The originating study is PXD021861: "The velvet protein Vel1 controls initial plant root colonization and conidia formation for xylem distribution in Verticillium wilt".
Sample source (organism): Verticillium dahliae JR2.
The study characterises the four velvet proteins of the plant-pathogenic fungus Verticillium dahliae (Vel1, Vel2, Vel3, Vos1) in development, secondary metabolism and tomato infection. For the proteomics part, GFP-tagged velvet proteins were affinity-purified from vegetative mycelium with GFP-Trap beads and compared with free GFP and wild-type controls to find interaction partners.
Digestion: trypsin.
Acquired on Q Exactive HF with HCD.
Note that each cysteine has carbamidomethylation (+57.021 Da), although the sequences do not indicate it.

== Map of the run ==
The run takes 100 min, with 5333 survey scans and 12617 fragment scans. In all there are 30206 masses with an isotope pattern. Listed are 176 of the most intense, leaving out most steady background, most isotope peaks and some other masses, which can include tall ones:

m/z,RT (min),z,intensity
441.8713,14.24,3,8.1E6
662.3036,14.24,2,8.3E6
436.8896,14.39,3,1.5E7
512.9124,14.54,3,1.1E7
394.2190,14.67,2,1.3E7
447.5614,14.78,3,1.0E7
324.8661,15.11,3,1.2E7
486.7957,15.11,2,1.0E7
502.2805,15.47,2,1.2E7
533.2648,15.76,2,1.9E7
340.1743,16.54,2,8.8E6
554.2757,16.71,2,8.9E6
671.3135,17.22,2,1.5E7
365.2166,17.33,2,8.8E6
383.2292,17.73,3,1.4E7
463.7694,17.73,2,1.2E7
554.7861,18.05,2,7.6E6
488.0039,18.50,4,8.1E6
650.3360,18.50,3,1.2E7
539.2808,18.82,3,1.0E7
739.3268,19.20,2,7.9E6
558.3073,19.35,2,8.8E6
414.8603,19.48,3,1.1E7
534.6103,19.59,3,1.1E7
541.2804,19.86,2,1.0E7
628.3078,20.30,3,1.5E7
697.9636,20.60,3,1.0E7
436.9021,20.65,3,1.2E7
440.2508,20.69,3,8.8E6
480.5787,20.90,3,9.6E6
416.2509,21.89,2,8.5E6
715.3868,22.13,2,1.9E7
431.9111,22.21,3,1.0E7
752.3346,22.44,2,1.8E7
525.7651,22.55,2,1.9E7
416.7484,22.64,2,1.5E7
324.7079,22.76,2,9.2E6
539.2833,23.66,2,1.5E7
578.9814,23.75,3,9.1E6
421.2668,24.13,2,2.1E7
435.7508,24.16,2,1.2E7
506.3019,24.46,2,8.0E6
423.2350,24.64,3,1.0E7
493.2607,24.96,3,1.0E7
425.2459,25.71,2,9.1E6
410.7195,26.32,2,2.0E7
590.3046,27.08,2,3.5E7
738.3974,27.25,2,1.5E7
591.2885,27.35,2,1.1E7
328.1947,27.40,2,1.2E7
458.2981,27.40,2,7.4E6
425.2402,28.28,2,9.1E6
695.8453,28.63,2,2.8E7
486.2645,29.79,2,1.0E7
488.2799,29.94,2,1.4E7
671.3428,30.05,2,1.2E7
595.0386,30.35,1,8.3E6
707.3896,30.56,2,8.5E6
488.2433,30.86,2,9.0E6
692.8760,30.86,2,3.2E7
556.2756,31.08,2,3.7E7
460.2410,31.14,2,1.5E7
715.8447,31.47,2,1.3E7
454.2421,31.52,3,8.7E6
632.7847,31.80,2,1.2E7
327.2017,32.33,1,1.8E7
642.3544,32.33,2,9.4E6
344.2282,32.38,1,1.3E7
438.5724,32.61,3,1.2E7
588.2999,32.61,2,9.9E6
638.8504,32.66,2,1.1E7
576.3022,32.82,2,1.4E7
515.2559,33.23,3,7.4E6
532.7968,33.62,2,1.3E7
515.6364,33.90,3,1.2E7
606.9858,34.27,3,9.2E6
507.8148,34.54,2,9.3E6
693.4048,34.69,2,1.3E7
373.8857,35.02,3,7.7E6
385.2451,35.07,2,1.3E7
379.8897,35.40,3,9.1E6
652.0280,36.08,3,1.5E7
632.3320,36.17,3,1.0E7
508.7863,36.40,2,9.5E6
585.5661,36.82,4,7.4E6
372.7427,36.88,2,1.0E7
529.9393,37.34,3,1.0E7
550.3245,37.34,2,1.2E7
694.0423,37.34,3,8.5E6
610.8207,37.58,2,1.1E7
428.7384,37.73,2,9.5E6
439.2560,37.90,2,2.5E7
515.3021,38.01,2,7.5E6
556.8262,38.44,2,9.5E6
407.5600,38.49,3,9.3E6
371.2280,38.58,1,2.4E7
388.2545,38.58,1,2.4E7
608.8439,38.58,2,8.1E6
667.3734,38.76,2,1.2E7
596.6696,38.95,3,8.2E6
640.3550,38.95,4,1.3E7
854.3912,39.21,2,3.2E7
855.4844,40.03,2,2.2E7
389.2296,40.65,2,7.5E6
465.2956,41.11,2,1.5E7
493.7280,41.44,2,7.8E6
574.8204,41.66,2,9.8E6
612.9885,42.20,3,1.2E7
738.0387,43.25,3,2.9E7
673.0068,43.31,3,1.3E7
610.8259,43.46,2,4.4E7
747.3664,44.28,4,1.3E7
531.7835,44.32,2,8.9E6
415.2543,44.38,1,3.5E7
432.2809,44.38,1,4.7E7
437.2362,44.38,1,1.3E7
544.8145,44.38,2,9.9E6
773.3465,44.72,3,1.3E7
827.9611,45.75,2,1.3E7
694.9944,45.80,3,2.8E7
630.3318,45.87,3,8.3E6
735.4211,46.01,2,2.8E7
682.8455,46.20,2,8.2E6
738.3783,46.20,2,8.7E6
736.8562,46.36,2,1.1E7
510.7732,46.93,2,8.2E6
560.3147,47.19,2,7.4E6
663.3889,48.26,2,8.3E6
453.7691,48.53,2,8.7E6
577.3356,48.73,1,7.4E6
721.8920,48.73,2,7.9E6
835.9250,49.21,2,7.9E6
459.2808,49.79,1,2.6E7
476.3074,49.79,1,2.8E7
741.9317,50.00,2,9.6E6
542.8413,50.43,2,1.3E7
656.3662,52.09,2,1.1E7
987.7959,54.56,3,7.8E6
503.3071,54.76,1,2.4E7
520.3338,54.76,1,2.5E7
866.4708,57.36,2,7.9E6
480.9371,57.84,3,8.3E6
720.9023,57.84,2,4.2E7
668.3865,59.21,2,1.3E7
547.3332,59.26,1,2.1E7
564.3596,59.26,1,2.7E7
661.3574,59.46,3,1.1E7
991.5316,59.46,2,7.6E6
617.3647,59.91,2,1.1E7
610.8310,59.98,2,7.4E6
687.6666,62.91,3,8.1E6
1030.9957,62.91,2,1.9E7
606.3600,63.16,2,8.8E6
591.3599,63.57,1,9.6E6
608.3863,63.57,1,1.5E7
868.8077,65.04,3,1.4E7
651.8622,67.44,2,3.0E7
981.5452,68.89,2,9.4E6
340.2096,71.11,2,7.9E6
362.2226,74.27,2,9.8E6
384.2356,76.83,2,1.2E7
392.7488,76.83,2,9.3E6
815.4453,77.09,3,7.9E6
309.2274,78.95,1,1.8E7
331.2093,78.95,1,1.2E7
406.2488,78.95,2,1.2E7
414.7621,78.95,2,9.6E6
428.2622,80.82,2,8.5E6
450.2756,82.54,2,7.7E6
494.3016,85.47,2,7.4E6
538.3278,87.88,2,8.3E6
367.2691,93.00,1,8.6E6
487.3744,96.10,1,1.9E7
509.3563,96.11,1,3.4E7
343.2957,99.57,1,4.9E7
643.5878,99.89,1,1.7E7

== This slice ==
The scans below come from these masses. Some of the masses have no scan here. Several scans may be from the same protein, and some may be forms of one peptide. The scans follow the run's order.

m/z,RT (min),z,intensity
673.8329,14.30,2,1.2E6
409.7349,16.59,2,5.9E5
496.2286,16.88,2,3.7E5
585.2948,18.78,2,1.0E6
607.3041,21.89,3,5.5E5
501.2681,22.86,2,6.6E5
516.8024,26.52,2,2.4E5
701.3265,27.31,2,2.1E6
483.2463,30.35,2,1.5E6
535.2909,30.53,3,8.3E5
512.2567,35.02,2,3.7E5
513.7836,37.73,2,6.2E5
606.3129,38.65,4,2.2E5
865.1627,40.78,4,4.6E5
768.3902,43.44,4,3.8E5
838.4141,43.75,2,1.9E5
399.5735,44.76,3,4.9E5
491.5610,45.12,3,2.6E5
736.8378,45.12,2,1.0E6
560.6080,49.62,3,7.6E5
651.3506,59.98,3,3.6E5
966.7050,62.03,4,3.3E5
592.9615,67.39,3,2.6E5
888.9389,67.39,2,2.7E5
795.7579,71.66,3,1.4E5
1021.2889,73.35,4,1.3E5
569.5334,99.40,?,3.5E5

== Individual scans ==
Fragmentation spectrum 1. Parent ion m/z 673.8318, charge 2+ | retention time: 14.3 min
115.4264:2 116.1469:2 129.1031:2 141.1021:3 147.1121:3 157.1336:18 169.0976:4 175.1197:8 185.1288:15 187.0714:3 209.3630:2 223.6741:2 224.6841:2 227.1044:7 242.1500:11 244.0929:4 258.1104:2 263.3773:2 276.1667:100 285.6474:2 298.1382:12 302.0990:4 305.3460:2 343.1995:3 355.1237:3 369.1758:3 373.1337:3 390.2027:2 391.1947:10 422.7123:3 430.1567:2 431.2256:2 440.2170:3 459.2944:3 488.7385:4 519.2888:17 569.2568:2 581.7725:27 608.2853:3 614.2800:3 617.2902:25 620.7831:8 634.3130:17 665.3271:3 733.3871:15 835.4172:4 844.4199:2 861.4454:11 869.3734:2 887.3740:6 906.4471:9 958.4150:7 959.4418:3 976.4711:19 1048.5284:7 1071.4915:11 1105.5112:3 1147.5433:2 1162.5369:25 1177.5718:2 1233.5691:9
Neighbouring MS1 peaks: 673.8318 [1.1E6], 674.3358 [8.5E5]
Possible identities:
- IAGEDQVDKDTR | near certain
From: 2,3-bisphosphoglycerate-independent phosphoglycerate mutase (BJF96_g4189, A0A2J8C680)
Peak annotations: 157.13 a2, 175.12 y1, 185.13 b2, 187.07 int GE, 242.15 b3, 244.09 int DQ, 258.11 int AGE, 276.17 y2, 302.10 int GED, 343.20 int VDK, 355.12 int EDQ-H2O, 373.13 int EDQ, 391.19 y3, 422.71 y7-NH3²⁺, 430.16 int GEDQ, 431.23 y7²⁺, 488.74 y8²⁺, 519.29 y4, 581.77 y10²⁺, 608.29 y11-H2O²⁺, 614.28 b6, 617.29 y11²⁺, 634.31 y5, 733.39 y6, 844.42 y7-NH3, 861.45 y7, 959.44 y8-NH3, 976.47 y8, 1071.49 b10, 1105.51 y9, 1162.54 y10, 1233.57 y11

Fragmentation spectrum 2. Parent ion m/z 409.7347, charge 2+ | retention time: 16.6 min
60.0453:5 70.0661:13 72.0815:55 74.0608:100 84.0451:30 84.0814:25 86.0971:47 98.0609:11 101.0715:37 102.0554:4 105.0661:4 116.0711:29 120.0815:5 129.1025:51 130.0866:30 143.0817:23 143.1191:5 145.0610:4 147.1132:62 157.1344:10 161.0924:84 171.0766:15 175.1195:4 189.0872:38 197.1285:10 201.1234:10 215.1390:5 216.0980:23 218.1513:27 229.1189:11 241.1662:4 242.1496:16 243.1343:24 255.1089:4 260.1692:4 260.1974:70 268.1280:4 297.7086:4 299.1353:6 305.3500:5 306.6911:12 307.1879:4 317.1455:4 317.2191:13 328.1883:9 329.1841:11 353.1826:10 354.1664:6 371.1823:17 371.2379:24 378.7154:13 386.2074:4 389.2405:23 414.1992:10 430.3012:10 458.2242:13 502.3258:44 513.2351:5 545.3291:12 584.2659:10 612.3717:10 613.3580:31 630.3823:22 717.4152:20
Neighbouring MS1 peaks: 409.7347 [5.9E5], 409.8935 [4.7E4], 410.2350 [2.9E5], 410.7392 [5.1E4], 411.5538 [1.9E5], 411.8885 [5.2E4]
Possible identities:
- TSQLEIK | near certain
From: Fatty acid synthase subunit alpha (BJF96_g3445, A0AA45ANV7)
Peak annotations: 60.05 imm S, 74.06 a1, 84.05 imm E-H2O, 84.08 imm K-NH3, 86.10 imm L/I, 101.07 imm Q, 102.06 imm E, 129.10 y1-H2O, 130.09 y1-NH3, 147.11 y1, 161.09 a2, 171.08 b2-H2O, 189.09 b2, 215.14 int LE-CO, 216.10 int SQ, 242.15 int QL, 243.13 int LE, 260.20 y2, 299.14 b3-H2O, 306.69 y5-H2O²⁺, 317.15 b3, 329.18 int SQL, 389.24 y3, 458.22 int SQLE, 502.33 y4, 612.37 y5-H2O, 613.36 y5-NH3, 630.38 y5, 717.42 y6

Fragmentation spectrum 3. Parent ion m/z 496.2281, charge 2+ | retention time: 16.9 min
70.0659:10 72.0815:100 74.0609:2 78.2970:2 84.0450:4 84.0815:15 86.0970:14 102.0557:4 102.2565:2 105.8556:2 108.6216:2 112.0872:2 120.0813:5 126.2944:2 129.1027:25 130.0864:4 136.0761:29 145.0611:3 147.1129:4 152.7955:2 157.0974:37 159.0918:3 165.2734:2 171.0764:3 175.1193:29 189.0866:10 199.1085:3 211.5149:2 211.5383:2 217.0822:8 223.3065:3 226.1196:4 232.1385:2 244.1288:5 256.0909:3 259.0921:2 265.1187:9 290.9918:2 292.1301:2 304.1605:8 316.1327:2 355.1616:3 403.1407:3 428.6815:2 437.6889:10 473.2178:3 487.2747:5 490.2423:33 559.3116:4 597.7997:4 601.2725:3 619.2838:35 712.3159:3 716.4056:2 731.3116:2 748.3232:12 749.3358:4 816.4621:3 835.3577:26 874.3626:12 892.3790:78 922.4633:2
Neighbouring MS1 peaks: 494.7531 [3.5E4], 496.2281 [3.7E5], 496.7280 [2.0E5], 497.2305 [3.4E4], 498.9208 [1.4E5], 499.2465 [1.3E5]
Possible identities:
- VGSEEWER | near certain
From: 3-isopropylmalate dehydratase (BJF96_g3377, A0AA44WNX2)
Peak annotations: 72.08 imm V, 84.05 imm E-H2O, 102.06 imm E, 112.09 imm R-NH3, 129.10 a2, 145.06 int GS, 157.10 b2, 159.09 imm W, 175.12 y1, 189.09 int SE-CO, 217.08 int SE, 226.12 b3-H2O, 244.13 b3, 259.09 int EE, 304.16 y2, 355.16 b4-H2O, 437.69 y7-H2O²⁺, 473.22 y3-NH3, 490.24 y3, 601.27 y4-H2O, 619.28 y4, 748.32 y5, 835.36 y6, 874.36 y7-H2O, 892.38 y7

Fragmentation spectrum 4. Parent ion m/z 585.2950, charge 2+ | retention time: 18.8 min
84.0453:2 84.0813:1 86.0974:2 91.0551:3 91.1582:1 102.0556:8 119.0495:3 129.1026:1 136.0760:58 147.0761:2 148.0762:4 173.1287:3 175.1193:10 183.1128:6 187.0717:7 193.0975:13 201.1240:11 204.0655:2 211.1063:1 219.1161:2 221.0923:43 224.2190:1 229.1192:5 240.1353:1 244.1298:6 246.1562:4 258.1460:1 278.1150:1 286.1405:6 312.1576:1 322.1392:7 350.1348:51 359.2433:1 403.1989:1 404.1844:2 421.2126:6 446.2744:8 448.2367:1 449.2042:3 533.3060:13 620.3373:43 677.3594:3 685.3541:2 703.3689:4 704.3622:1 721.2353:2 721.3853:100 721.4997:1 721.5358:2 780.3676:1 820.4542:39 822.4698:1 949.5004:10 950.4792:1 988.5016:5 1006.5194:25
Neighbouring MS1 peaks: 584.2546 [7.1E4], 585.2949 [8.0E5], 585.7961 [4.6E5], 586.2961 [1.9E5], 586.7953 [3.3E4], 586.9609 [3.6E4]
Possible identities:
- YGEVTSSSLAR | near certain
From: Polyadenylate-binding protein (VDGE_01629, A0A444RXF7)
Peak annotations: 84.05 imm E-H2O, 86.10 imm L/I, 102.06 imm E, 136.08 imm Y, 173.13 int VT-CO, 175.12 y1, 183.11 int VT-H2O, 187.07 int GE, 193.10 a2, 201.12 int VT, 211.11 int EV-H2O, 221.09 b2, 229.12 int EV, 246.16 y2, 286.14 int GEV, 322.14 a3, 350.13 b3, 359.24 y3, 421.21 a4, 446.27 y4, 449.20 b4, 533.31 y5, 620.34 y6, 703.37 y7-H2O, 704.36 y7-NH3, 721.39 y7, 820.45 y8, 949.50 y9, 988.50 y10-H2O, 1006.52 y10

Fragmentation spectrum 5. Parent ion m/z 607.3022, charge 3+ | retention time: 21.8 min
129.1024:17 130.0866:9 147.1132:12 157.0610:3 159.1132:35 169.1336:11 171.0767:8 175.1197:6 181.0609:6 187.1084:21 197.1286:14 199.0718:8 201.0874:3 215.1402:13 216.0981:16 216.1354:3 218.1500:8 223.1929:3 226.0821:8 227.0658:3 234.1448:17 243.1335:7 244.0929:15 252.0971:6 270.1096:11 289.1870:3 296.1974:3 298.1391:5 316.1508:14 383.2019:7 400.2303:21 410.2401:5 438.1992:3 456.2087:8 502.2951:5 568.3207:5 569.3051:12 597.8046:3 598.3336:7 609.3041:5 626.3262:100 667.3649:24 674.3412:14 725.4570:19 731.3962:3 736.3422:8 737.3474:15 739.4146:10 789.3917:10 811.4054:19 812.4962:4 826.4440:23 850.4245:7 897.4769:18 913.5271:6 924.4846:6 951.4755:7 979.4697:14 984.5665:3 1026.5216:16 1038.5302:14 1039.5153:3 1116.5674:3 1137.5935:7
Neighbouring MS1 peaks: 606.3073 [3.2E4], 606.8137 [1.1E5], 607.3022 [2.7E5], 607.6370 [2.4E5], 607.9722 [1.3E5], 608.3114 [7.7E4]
Possible identities:
- NEDGAPVVNLHGDAAAAAK | near certain
From: Fatty acid synthase subunit alpha (BJF96_g3445, A0AA45ANV7)
Peak annotations: 129.10 y1-H2O, 130.09 y1-NH3, 147.11 y1, 216.10 a2, 216.14 y5²⁺, 218.15 y2, 226.08 b2-H2O, 227.07 b2-NH3, 244.09 b2, 289.19 y3, 296.20 int PVV, 410.24 int PVVN, 502.30 y6, 569.31 y12²⁺, 667.36 y14²⁺, 674.34 y8, 731.40 y16²⁺, 811.41 y9, 924.48 y10, 1038.53 y11, 1137.59 y12
Another precursor seems to contribute: SVEASIPEPQR, 2+, precursor 606.81. Ions: 175.12 y1, 187.11 b2, 316.15 b3, 400.23 y3, 626.33 y5, 739.41 y6, 826.44 y7, 897.48 y8, 1026.52 y9

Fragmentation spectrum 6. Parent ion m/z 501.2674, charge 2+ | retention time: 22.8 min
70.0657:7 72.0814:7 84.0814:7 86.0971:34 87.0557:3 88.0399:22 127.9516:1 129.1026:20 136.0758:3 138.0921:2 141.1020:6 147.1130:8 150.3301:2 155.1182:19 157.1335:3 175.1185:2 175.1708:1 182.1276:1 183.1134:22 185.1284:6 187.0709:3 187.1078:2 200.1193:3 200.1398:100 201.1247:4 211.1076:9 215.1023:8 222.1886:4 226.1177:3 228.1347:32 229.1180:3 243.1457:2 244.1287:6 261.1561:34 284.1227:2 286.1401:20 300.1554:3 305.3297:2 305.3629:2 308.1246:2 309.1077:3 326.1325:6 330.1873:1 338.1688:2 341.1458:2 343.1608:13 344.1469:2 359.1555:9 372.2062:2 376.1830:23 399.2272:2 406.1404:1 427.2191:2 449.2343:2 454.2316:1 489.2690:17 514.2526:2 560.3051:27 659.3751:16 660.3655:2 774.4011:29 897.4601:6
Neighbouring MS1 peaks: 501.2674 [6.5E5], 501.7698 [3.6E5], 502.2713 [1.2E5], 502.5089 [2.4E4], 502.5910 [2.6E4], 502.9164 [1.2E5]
Possible identities:
- NLDVAIDNK | near certain
From: Polyadenylate-binding protein (VDGE_01629, A0A444RXF7)
Peak annotations: 72.08 imm V, 84.08 imm K-NH3, 86.10 imm L/I, 87.06 a1, 88.04 imm D, 129.10 y1-H2O, 147.11 y1, 157.13 int AI-CO, 185.13 int AI, 187.11 int DV-CO, 200.14 a2, 201.12 int LD-CO, 211.11 b2-NH3, 215.10 int DV, 228.13 b2, 229.12 int LD, 243.15 y2-H2O, 244.13 y2-NH3, 261.16 y2, 286.14 int DVA, 300.16 int AID, 326.13 b3-NH3, 330.19 y6²⁺, 343.16 b3, 359.16 y3-NH3, 376.18 y3, 399.23 int LDVA, 489.27 y4, 560.31 y5, 659.38 y6, 774.40 y7

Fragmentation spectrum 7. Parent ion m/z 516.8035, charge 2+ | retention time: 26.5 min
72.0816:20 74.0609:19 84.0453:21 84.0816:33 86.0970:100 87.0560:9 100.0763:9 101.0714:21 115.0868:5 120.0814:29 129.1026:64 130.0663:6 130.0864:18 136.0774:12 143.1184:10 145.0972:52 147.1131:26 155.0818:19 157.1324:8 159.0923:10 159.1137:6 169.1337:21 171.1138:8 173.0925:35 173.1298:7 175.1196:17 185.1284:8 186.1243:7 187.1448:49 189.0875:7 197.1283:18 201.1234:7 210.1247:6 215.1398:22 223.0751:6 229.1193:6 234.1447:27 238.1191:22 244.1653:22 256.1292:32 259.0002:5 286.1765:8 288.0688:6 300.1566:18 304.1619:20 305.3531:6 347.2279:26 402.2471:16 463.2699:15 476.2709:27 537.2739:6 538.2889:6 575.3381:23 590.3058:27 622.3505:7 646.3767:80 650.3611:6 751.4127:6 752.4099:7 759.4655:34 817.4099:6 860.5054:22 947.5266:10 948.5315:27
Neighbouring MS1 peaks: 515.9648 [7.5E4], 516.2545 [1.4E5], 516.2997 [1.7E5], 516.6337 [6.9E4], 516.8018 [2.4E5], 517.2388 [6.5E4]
Possible identities:
- ATTIAVELSK | near certain
From: Carbohydrate kinase PfkB domain-containing protein (BJF96_g2021, A0AA45APY1)
Peak annotations: 72.08 imm V, 74.06 imm T, 84.05 imm E-H2O, 84.08 imm K-NH3, 86.10 imm L/I, 129.10 y1-H2O, 130.09 y1-NH3, 143.12 int AV-CO, 145.10 a2, 147.11 y1, 155.08 b2-H2O, 157.13 int IA-CO, 171.11 int AV, 173.09 b2, 173.13 int LS-CO, 185.13 int IA, 187.14 int TI-CO, 197.13 int TI-H2O, 201.12 int LS, 215.14 int TI, 229.12 int VE, 234.14 y2, 256.13 b3-H2O, 286.18 int TIA, 300.16 int AVE, 347.23 y3, 476.27 y4, 575.34 y5, 646.38 y6, 759.47 y7, 860.51 y8

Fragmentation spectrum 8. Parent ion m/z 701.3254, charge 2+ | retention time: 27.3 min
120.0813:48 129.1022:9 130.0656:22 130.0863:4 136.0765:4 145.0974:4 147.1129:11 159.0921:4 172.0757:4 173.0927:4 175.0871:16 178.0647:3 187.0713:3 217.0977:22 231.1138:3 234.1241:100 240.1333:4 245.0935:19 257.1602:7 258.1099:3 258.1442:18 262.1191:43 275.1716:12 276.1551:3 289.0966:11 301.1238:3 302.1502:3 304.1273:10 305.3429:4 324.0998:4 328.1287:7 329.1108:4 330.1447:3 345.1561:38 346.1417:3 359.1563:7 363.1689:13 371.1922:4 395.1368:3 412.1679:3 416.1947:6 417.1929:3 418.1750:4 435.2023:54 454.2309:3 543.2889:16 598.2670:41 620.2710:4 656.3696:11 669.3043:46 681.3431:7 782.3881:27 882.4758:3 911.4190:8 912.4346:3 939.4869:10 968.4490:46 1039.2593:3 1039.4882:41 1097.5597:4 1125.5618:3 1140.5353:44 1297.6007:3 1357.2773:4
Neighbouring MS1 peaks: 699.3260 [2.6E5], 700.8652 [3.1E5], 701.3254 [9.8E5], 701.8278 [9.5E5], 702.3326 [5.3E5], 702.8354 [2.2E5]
Possible identities:
- NFTAGEIAYCQK | near certain
From: Fatty acid synthase subunit alpha (BJF96_g3445, A0AA45ANV7)
Peak annotations: 120.08 imm F, 129.10 y1-H2O, 130.09 y1-NH3, 136.08 imm Y, 145.10 int TA-CO, 147.11 y1, 173.09 int TA, 187.07 int GE, 234.12 a2, 245.09 b2-NH3, 257.16 y2-H2O, 258.11 int AGE, 258.14 y2-NH3, 262.12 b2, 275.17 y2, 289.10 int CQ, 324.10 int YC, 345.16 b3-H2O, 346.14 b3-NH3, 359.16 int TAGE, 363.17 b3, 371.19 int AGEI, 395.14 int AYC, 416.19 b4-H2O, 417.19 y3-H2O, 418.18 y3-NH3, 435.20 y3, 598.27 y4, 620.27 b6, 669.30 y5, 782.39 y6, 968.45 y8, 1039.49 y9, 1140.54 y10

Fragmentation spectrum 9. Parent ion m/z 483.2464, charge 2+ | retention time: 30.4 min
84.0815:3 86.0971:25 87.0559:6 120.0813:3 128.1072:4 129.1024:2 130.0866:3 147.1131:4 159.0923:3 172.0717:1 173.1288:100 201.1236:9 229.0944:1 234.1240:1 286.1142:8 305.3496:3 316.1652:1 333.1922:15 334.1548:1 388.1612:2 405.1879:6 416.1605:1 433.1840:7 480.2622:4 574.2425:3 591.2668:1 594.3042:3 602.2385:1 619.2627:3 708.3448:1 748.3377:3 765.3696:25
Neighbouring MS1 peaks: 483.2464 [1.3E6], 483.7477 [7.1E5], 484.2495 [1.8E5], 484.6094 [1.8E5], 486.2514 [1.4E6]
Possible identities:
- SLGNNFWK | near certain
From: Fatty acid synthase subunit alpha (BJF96_g3445, A0AA45ANV7)
Peak annotations: 84.08 imm K-NH3, 86.10 imm L/I, 87.06 imm N, 120.08 imm F, 129.10 y1-H2O, 130.09 y1-NH3, 147.11 y1, 159.09 imm W, 172.07 int GN, 173.13 a2, 201.12 b2, 229.09 int NN, 286.11 int GNN, 316.17 y2-NH3, 333.19 y2, 334.15 int FW, 433.18 int GNNF, 480.26 y3, 594.30 y4, 708.34 y5, 748.34 y6-NH3, 765.37 y6

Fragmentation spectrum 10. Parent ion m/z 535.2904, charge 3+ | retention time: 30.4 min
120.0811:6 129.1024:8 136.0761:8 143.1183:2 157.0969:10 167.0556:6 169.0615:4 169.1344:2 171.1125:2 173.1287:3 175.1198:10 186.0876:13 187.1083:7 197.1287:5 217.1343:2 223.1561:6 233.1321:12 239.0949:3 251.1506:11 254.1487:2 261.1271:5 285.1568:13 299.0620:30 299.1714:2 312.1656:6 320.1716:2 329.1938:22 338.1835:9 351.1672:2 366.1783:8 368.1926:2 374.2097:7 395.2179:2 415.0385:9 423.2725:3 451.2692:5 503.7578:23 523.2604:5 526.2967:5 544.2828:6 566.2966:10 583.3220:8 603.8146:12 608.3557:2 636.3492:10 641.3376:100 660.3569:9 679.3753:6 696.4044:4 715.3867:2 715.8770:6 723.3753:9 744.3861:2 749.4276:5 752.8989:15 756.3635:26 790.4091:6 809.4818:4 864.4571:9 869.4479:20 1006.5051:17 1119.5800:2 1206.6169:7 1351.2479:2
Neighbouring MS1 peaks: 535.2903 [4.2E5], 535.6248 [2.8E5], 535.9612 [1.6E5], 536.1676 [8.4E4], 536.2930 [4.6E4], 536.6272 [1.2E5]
Possible identities:
- VGQISLHLDPSQPGR | near certain
From: fumarate reductase (NADH) (BJF96_g4313, A0AA44WKN3)
Peak annotations: 129.10 a2, 157.10 b2, 175.12 y1, 186.09 int GQ, 223.16 int LH-CO, 251.15 int LH, 285.16 b3, 299.17 int GQI, 312.17 y3-NH3, 320.17 int SLH-H2O, 329.19 y3, 338.18 int SLH, 366.18 int HLD, 451.27 int ISLH, 503.76 y9²⁺, 544.28 y5, 603.81 y11²⁺, 641.34 y6, 660.36 y12²⁺, 715.88 y13-NH3²⁺, 744.39 y14-NH3²⁺, 752.90 y14²⁺, 756.36 y7, 869.45 y8, 1006.51 y9, 1119.58 y10, 1206.62 y11

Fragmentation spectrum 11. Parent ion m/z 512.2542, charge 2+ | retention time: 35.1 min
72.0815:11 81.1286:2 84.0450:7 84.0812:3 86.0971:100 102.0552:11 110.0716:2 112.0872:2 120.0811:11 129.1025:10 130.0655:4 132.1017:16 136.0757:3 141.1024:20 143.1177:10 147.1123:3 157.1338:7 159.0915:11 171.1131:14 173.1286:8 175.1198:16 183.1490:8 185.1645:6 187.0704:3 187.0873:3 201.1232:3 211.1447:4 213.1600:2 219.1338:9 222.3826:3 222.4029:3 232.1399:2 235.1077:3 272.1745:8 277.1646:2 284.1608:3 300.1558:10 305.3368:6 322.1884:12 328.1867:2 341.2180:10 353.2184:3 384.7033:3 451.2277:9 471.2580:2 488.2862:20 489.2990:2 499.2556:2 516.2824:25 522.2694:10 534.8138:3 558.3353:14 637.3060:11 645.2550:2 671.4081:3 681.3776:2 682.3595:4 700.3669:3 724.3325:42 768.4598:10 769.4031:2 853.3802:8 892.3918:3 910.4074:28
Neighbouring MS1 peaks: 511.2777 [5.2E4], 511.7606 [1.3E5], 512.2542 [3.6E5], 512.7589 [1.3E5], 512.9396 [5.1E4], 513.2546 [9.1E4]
Possible identities:
- LGESWEFR | very likely
From: Amidohydrolase-related domain-containing protein (BJF96_g10265, A0AA44WCD0)
Peak annotations: 84.05 imm E-H2O, 86.10 imm L/I, 102.06 imm E, 112.09 imm R-NH3, 120.08 imm F, 143.12 a2, 159.09 imm W, 171.11 b2, 175.12 y1, 187.07 int GE, 300.16 b3, 322.19 y2, 451.23 y3, 637.31 y4, 724.33 y5, 853.38 y6, 892.39 y7-H2O, 910.41 y7

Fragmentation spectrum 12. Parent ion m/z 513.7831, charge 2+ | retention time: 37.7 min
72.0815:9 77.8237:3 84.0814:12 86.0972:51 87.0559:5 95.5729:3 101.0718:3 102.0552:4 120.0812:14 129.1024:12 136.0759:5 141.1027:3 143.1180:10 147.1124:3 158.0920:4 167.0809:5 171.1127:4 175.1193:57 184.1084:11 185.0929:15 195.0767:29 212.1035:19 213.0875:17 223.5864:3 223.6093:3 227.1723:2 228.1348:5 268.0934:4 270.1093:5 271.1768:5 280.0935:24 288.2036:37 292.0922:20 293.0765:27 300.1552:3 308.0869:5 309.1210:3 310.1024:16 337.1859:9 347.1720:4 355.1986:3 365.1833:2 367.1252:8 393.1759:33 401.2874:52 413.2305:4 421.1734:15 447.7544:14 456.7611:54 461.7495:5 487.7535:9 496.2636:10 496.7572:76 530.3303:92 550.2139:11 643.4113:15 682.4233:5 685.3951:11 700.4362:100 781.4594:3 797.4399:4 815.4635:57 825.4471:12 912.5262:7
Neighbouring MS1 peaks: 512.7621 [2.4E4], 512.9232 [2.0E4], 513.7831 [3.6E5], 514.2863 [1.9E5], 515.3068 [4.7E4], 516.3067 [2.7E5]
Possible identities:
- NPDGLELLR | near certain
From: argininosuccinate lyase (VDGE_00714, A0A2J8CPC4)
Peak annotations: 86.10 imm L/I, 87.06 a1, 102.06 imm E, 143.12 int GL-CO, 158.09 y1-NH3, 171.11 int GL, 175.12 y1, 184.11 a2, 185.09 int PD-CO, 195.08 b2-NH3, 212.10 b2, 213.09 int PD, 270.11 int PDG, 271.18 y2-NH3, 288.20 y2, 300.16 int GLE, 309.12 b3-H2O, 310.10 b3-NH3, 367.13 b4-NH3, 401.29 y3, 447.75 y8-H2O²⁺, 456.76 y8²⁺, 530.33 y4, 643.41 y5, 682.42 y6-H2O, 700.44 y6, 815.46 y7

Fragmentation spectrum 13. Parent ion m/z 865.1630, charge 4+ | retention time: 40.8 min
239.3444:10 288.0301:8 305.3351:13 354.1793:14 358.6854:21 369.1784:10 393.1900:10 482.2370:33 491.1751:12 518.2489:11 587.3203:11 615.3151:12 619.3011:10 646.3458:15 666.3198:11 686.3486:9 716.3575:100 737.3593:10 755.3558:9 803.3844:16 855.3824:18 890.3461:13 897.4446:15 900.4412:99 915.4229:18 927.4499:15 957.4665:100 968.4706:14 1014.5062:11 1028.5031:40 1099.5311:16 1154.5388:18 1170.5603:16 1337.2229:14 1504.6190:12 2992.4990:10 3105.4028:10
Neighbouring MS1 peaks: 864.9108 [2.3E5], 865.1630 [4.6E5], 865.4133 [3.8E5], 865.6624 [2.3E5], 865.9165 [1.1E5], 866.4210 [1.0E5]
Possible identities:
- VTVEWAN(deam)GGVSGSSGDVPQQQTTAAAGPSPTGDAQK with an M+1 precursor | very likely
From: fumarate reductase (NADH) (BJF96_g4313, A0AA44WKN3)
Peak annotations: 354.18 int PQQ, 358.69 y7²⁺, 369.18 int GDVP, 393.19 y8-H2O²⁺, 482.24 int PQQQ, 518.25 y5, 587.32 a5, 615.32 b5, 619.30 y6, 686.35 b6, 716.36 y7, 803.38 y8, 900.44 y9, 915.42 b9, 927.45 y19²⁺, 957.47 y10, 968.47 y20-NH3²⁺, 1014.51 b10, 1028.50 y11, 1099.53 y12, 1170.56 y13

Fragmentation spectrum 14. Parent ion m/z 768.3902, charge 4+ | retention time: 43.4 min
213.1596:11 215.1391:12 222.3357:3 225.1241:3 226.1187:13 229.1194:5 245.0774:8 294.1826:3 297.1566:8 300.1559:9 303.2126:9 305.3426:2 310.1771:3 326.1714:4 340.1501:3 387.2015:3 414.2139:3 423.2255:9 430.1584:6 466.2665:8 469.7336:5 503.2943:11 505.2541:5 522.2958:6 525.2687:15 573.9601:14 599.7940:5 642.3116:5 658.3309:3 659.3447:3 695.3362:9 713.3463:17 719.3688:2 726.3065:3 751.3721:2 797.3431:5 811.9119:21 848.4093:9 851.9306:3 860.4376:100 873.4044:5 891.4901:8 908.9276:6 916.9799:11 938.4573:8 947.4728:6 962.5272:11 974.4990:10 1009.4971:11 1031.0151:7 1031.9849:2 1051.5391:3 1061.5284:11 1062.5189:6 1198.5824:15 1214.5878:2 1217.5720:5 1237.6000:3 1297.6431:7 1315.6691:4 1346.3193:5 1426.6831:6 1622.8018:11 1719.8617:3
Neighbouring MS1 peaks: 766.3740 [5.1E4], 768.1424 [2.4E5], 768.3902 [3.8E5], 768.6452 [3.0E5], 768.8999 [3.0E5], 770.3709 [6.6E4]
Possible identities:
- LVAGADDAPQAIDLPPVEVHNVETDAEKR with an M+1 precursor | near certain
From: MGS207 protein (VDGE_03080, A0A444RQ80)
Peak annotations: 213.16 b2, 226.12 int PQ, 229.12 int ID, 294.18 int PPV, 297.16 int APQ, 300.16 int AID, 303.21 y2, 326.17 int DLP, 423.23 int DLPP, 503.29 y4, 522.30 int PPVEV, 525.27 int PQAID, 573.96 y15³⁺, 599.79 y10²⁺, 642.31 b7, 695.34 b8-H2O, 713.35 b8, 719.37 y6, 811.91 y14²⁺, 848.41 y7, 851.93 y15-NH3²⁺, 860.44 y15²⁺, 916.98 y16²⁺, 938.46 b10, 947.47 y8, 974.50 y17²⁺, 1009.50 b11, 1061.53 y9, 1198.58 y10, 1237.60 b13, 1297.64 y11, 1426.68 y12, 1622.80 y14, 1719.86 y15

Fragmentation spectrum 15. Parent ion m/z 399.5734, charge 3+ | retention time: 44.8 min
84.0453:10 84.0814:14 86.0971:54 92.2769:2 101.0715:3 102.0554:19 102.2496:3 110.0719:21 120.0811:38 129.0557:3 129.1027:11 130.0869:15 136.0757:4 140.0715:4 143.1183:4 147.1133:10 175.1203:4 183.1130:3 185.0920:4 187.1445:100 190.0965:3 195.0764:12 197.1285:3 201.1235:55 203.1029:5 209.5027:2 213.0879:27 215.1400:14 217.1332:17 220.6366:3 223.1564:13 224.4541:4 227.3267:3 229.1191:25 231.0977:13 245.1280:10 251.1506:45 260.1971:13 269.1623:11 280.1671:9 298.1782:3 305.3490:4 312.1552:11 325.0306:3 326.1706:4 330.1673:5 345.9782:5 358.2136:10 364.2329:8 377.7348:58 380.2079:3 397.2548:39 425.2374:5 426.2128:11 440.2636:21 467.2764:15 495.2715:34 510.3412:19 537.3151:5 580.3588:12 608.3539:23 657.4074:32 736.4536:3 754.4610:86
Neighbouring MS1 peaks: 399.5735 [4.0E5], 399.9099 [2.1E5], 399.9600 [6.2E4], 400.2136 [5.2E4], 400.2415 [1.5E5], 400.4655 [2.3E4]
Possible identities:
- VETIPFLHLK | near certain
From: Fatty acid synthase subunit alpha (BJF96_g3445, A0AA45ANV7)
Peak annotations: 84.05 imm E-H2O, 84.08 imm K-NH3, 86.10 imm L/I, 102.06 imm E, 110.07 imm H, 120.08 imm F, 129.10 y1-H2O, 130.09 y1-NH3, 147.11 y1, 187.14 int TI-CO, 197.13 int TI-H2O, 201.12 a2, 203.10 int ET-CO, 213.09 int ET-H2O, 215.14 int TI, 217.13 int PF-CO, 223.16 int LH-CO, 229.12 b2, 231.10 int ET, 245.13 int PF, 251.15 int LH, 260.20 y2, 312.16 b3-H2O, 330.17 b3, 358.21 int IPF, 364.23 int LHL, 377.73 y6²⁺, 397.25 y3, 425.24 b4-H2O, 495.27 int PFLH, 510.34 y4, 608.35 int PFLHL, 657.41 y5, 754.46 y6

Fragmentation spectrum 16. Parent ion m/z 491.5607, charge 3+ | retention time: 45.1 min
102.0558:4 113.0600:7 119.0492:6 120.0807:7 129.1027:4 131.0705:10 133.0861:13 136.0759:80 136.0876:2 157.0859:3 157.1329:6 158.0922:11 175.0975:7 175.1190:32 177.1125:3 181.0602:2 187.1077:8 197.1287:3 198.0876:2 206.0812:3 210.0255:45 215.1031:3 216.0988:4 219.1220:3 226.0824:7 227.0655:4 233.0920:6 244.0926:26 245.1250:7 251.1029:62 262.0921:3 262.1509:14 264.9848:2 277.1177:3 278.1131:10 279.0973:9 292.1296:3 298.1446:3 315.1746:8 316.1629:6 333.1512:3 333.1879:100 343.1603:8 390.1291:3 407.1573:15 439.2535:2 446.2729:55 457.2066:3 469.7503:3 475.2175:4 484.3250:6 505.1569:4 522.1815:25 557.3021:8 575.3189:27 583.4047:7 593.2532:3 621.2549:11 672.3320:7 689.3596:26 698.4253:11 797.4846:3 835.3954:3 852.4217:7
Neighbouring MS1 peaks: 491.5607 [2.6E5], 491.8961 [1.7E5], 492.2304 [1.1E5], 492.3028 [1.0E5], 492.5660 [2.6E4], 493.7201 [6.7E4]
Possible identities:
- DYQDVYNEIASR | near certain
From: Peroxidase (VDGE_03116, A0A444RWH5)
Peak annotations: 102.06 imm E, 136.08 imm Y, 158.09 y1-NH3, 175.12 y1, 187.11 int DV-CO, 215.10 int DV, 216.10 int QD-CO, 244.09 int QD, 245.13 y2-NH3, 251.10 a2, 262.15 y2, 278.11 int YN, 279.10 b2, 292.13 int YQ, 315.17 y3-H2O, 316.16 y3-NH3, 333.19 y3, 343.16 int QDV, 390.13 b3-NH3, 407.16 b3, 446.27 y4, 505.16 b4-NH3, 522.18 b4, 557.30 y5-H2O, 575.32 y5, 593.25 a5, 621.25 b5, 672.33 y6-NH3, 689.36 y6, 835.40 y7-NH3, 852.42 y7

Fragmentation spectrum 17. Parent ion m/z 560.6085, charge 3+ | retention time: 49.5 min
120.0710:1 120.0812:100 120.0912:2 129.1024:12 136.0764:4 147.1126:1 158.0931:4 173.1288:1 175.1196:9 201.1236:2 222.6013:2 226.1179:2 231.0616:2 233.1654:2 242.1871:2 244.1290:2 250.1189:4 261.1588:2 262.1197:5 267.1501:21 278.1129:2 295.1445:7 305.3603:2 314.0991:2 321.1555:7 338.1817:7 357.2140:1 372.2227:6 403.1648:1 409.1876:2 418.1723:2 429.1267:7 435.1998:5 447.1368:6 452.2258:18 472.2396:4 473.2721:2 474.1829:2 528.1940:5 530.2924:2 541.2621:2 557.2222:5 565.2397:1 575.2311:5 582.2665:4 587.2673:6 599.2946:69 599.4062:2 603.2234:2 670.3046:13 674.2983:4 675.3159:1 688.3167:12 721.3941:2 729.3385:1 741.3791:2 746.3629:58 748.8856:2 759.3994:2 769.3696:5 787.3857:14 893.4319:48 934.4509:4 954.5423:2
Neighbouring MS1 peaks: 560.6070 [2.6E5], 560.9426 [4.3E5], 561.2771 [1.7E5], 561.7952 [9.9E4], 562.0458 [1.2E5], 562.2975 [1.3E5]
Possible identities:
- IKDDDTVFFFNYR | near certain
From: 2,3-bisphosphoglycerate-independent phosphoglycerate mutase (BJF96_g4189, A0A2J8C680)
Peak annotations: 120.08 imm F, 136.08 imm Y, 158.09 y1-NH3, 173.13 int TV-CO, 175.12 y1, 201.12 int TV, 231.06 int DD, 242.19 b2, 244.13 int KD, 250.12 int NY-CO, 262.12 int FN, 267.15 int FF-CO, 278.11 int NY, 295.14 int FF, 321.16 y2-NH3, 338.18 y2, 357.21 b3, 409.19 int FFN, 435.20 y3-NH3, 447.14 int DDDT, 452.23 y3, 472.24 b4, 474.18 int KDDD, 541.26 b9²⁺, 582.27 y4-NH3, 587.27 b5, 599.29 y4, 670.30 b6-H2O, 688.32 b6, 729.34 y5-NH3, 746.36 y5, 769.37 b7-H2O, 787.39 b7, 893.43 y6, 934.45 b8

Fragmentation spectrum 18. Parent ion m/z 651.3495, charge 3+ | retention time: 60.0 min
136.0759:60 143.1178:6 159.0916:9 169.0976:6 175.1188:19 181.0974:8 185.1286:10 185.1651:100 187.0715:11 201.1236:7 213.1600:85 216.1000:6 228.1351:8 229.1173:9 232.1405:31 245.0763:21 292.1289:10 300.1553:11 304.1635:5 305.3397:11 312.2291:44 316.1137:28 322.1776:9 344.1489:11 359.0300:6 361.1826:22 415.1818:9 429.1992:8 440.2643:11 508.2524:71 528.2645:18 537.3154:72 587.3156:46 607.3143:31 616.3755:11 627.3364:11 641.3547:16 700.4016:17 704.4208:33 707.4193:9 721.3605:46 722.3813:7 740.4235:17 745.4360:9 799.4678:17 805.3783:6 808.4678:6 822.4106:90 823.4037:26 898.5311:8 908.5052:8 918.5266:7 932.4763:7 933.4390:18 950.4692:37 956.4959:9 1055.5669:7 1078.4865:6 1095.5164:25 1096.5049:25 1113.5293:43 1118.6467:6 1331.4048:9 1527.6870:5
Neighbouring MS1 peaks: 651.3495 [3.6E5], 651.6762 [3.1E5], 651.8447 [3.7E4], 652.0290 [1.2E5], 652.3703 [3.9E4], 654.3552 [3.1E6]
Possible identities:
- LVVLADEVYQTNVFEGR | very likely
From: Glutamate pyruvate transaminase (VDGE_05538, A0A444RXH1)
Peak annotations: 136.08 imm Y, 175.12 y1, 181.10 y3²⁺, 185.13 int LA, 185.17 a2, 187.07 int AD, 201.12 int EV-CO, 213.16 b2, 216.10 int TN, 229.12 int EV, 232.14 y2, 245.08 int DE, 292.13 int YQ, 300.16 int LAD, 304.16 y5²⁺, 312.23 b3, 316.11 int ADE, 361.18 y3, 415.18 int ADEV, 429.20 int LADE, 508.25 y4, 607.31 y5, 721.36 y6, 740.42 b7, 805.38 y7-NH3, 822.41 y7, 933.44 y8-NH3, 950.47 y8, 1095.52 y9-H2O, 1096.50 y9-NH3, 1113.53 y9

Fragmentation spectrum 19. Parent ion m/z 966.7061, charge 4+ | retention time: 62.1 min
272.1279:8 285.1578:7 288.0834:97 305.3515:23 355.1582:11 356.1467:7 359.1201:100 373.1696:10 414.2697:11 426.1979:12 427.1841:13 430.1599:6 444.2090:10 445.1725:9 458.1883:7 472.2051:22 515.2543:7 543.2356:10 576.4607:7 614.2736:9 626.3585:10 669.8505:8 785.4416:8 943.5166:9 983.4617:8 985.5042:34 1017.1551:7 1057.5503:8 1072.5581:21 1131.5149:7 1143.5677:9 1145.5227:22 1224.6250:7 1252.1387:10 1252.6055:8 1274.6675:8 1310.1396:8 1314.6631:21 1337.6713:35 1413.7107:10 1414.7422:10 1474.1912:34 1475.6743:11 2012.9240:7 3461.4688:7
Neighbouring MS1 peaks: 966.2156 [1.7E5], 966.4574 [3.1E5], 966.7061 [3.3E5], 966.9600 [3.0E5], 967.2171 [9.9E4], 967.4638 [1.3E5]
Possible identities:
- DGDAIAAAETPTMDAFSQ(deam)DKEHFVELEASSNAVGLPK with an M+1 precursor | likely
- DGDAIAAAETPTMDAFSQDKEHFVELEASSNAVGLPK with an M+2 precursor | long shot
From: 2,3-bisphosphoglycerate-independent phosphoglycerate mutase (BJF96_g4189, A0A2J8C680)
Peak annotations (top candidate): 288.08 b3, 359.12 b4, 373.17 int Q(deam)DK, 414.27 y4, 444.21 a5, 445.17 int PTMD, 472.21 b5, 543.24 b6, 614.27 b7, 785.44 y8, 943.52 y10, 983.46 y27³⁺, 1017.16 y28³⁺, 1072.56 y11, 1143.57 y21²⁺, 1252.61 y23²⁺, 1310.14 y24²⁺

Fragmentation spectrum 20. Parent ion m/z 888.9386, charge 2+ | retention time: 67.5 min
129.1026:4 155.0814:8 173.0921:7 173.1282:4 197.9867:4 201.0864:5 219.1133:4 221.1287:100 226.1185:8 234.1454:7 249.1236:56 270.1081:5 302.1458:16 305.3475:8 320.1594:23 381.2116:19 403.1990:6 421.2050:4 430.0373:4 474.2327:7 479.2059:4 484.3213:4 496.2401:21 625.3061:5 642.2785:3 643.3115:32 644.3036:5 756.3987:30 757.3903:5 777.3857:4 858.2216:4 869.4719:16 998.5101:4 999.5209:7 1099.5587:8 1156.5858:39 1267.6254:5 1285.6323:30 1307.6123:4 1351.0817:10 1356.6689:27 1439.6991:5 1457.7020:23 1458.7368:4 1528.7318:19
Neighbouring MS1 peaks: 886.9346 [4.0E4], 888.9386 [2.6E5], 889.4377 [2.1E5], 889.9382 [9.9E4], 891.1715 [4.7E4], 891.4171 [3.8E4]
Possible identities:
- TFATAEGTEILFDFSK | near certain
From: Glucose-6-phosphate isomerase (BJF96_g3592, A0AA44WLP7)
Peak annotations: 129.10 y1-H2O, 155.08 int AT-H2O, 173.09 int AT, 201.09 int AE, 219.11 int FA, 221.13 a2, 234.15 y2, 249.12 b2, 302.15 b3-H2O, 320.16 b3, 381.21 y3, 403.20 b4-H2O, 421.21 b4, 474.23 b5-H2O, 479.21 y4-NH3, 496.24 y4, 625.31 y5-H2O, 643.31 y5, 756.40 y6, 869.47 y7, 998.51 y8, 1099.56 y9, 1156.59 y10, 1267.63 y11-H2O, 1285.63 y11, 1356.67 y12, 1439.70 y13-H2O, 1457.70 y13, 1528.73 y14

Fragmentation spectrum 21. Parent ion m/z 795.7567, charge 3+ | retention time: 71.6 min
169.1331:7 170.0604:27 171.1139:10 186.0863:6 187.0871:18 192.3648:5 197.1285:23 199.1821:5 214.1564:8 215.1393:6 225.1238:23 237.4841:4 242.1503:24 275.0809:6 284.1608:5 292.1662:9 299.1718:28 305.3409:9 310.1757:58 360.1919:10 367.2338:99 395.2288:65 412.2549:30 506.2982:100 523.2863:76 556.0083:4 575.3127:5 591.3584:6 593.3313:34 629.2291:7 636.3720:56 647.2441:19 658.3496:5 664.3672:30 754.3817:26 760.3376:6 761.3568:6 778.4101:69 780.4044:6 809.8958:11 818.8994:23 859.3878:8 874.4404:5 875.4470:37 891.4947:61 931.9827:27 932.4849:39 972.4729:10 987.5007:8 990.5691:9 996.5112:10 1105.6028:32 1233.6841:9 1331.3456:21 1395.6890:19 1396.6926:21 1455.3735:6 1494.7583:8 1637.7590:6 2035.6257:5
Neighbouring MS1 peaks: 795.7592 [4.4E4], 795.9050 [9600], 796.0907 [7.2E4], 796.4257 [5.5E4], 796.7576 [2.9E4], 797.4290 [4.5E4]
Possible identities:
- (pyro)-QLGLQLIENCKDVLNASPVYK | near certain
From: Fatty acid synthase subunit alpha (BJF96_g3445, A0AA45ANV7)
Peak annotations: 171.11 int LG, 186.09 int NA, 197.13 a2, 214.16 int LQ-CO, 225.12 b2, 242.15 int LQ, 275.08 int NC, 284.16 int SPV, 292.17 y2-H2O, 299.17 int GLQ, 310.18 y2, 360.19 int PVY, 367.23 a4, 395.23 b4, 412.25 int LGLQ, 506.30 y4, 523.29 b5, 575.31 y5-H2O, 593.33 y5, 636.37 b6, 664.37 y6, 754.38 y13²⁺, 778.41 y7, 809.90 y14-H2O²⁺, 818.90 y14²⁺, 875.45 y15²⁺, 891.49 y8, 931.98 y16²⁺, 932.48 y16²⁺ iso1, 987.50 y17-NH3²⁺, 990.57 y9, 1233.68 y11, 1395.69 b12, 1396.69 b12 iso1, 1494.76 b13

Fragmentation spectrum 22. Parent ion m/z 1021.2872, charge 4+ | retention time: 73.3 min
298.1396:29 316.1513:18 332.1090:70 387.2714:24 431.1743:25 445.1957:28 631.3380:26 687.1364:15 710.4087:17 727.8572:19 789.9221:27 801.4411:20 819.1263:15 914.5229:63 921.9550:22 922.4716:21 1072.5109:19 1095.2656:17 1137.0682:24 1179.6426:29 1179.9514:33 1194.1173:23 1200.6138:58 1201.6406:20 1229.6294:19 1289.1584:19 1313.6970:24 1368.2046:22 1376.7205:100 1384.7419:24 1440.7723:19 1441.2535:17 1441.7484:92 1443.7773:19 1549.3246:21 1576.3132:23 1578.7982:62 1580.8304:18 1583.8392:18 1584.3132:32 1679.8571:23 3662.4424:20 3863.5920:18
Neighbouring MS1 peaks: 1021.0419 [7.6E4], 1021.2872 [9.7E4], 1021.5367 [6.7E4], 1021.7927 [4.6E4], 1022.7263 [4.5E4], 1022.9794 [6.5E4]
Possible identities:
- ISDEVADAIATNKPVVALESTIYTHGALGNDLGLEDIVR with an M+2 precursor | likely
- ISDEVADAIATN(deam)KPVVALESTIYTHGALGNDLGLEDIVR with an M+1 precursor | long shot
From: Carbohydrate kinase PfkB domain-containing protein (BJF96_g2021, A0AA45APY1)
Peak annotations (top candidate): 298.14 b3-H2O, 316.15 b3, 332.11 int SDE, 387.27 y3, 431.17 int SDEV, 445.20 b4, 631.34 y5, 789.92 y15²⁺, 801.44 y7, 914.52 y8, 921.96 y17²⁺, 1137.07 y21²⁺, 1179.64 y34³⁺, 1200.61 y11, 1313.70 y12, 1368.20 y26-NH3²⁺, 1376.72 y26²⁺, 1384.74 y13, 1440.77 b28²⁺, 1441.75 y14, 1578.80 y15, 1583.84 y30²⁺, 1679.86 y16

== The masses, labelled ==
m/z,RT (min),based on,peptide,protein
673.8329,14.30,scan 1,IAGEDQVDKDTR,"2,3-bisphosphoglycerate-independent phosphoglycerate mutase (A0A2J8C680)"
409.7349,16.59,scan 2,TSQLEIK,Fatty acid synthase subunit alpha (A0AA45ANV7)
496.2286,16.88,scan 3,VGSEEWER,3-isopropylmalate dehydratase (A0AA44WNX2)
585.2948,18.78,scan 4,YGEVTSSSLAR,Polyadenylate-binding protein (A0A444RXF7)
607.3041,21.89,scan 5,NEDGAPVVNLHGDAAAAAK,Fatty acid synthase subunit alpha (A0AA45ANV7)
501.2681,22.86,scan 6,NLDVAIDNK,Polyadenylate-binding protein (A0A444RXF7)
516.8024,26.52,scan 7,ATTIAVELSK,Carbohydrate kinase PfkB domain-containing protein (A0AA45APY1)
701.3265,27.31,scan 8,NFTAGEIAYCQK,Fatty acid synthase subunit alpha (A0AA45ANV7)
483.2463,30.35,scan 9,SLGNNFWK,Fatty acid synthase subunit alpha (A0AA45ANV7)
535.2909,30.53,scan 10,VGQISLHLDPSQPGR,fumarate reductase (NADH) (A0AA44WKN3)
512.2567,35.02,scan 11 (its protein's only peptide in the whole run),LGESWEFR,Amidohydrolase-related domain-containing protein (A0AA44WCD0) (rests on one peptide)
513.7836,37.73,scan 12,NPDGLELLR,argininosuccinate lyase (A0A2J8CPC4)
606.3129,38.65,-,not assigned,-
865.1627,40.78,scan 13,VTVEWAN(deam)GGVSGSSGDVPQQQTTAAAGPSPTGDAQK with an M+1 precursor,fumarate reductase (NADH) (A0AA44WKN3)
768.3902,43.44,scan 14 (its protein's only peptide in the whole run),LVAGADDAPQAIDLPPVEVHNVETDAEKR with an M+1 precursor,MGS207 protein (A0A444RQ80) (rests on one peptide)
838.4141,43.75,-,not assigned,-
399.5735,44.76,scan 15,VETIPFLHLK,Fatty acid synthase subunit alpha (A0AA45ANV7)
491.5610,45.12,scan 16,DYQDVYNEIASR,Peroxidase (A0A444RWH5)
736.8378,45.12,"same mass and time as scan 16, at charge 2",DYQDVYNEIASR,Peroxidase (A0A444RWH5)
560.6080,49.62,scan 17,IKDDDTVFFFNYR,"2,3-bisphosphoglycerate-independent phosphoglycerate mutase (A0A2J8C680)"
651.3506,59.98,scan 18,LVVLADEVYQTNVFEGR,Glutamate pyruvate transaminase (A0A444RXH1)
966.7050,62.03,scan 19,DGDAIAAAETPTMDAFSQ(deam)DKEHFVELEASSNAVGLPK with an M+1 precursor (uncertain),"2,3-bisphosphoglycerate-independent phosphoglycerate mutase (A0A2J8C680)"
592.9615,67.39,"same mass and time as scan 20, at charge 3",TFATAEGTEILFDFSK,Glucose-6-phosphate isomerase (A0AA44WLP7)
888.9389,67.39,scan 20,TFATAEGTEILFDFSK,Glucose-6-phosphate isomerase (A0AA44WLP7)
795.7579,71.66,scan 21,(pyro)-QLGLQLIENCKDVLNASPVYK,Fatty acid synthase subunit alpha (A0AA45ANV7)
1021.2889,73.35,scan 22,ISDEVADAIATNKPVVALESTIYTHGALGNDLGLEDIVR with an M+2 precursor (uncertain),Carbohydrate kinase PfkB domain-containing protein (A0AA45APY1)
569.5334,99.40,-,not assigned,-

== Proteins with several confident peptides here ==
- Scans 1, 17 and 19: 3 peptides of 2,3-bisphosphoglycerate-independent phosphoglycerate mutase (BJF96_g4189, A0A2J8C680). These scans cover residues 27-63, 255-267 and 396-407 of its 560 residues.
- Scans 2, 5, 8, 9, 15 and 21: 6 peptides of Fatty acid synthase subunit alpha (BJF96_g3445, A0AA45ANV7). These scans cover residues 466-486, 559-565, 606-615, 1480-1487, 1765-1776 and 1817-1835 of its 1861 residues.
- Scans 4 and 6: 2 peptides of Polyadenylate-binding protein (VDGE_01629, A0A444RXF7). These scans cover residues 189-197 and 299-309 of its 801 residues.
- Scans 7 and 22: 2 peptides of Carbohydrate kinase PfkB domain-containing protein (BJF96_g2021, A0AA45APY1). These scans cover residues 193-231 and 484-493 of its 927 residues.
- Scans 10 and 13: 2 peptides of fumarate reductase (NADH) (BJF96_g4313, A0AA44WKN3). These scans cover residues 478-528 of its 623 residues.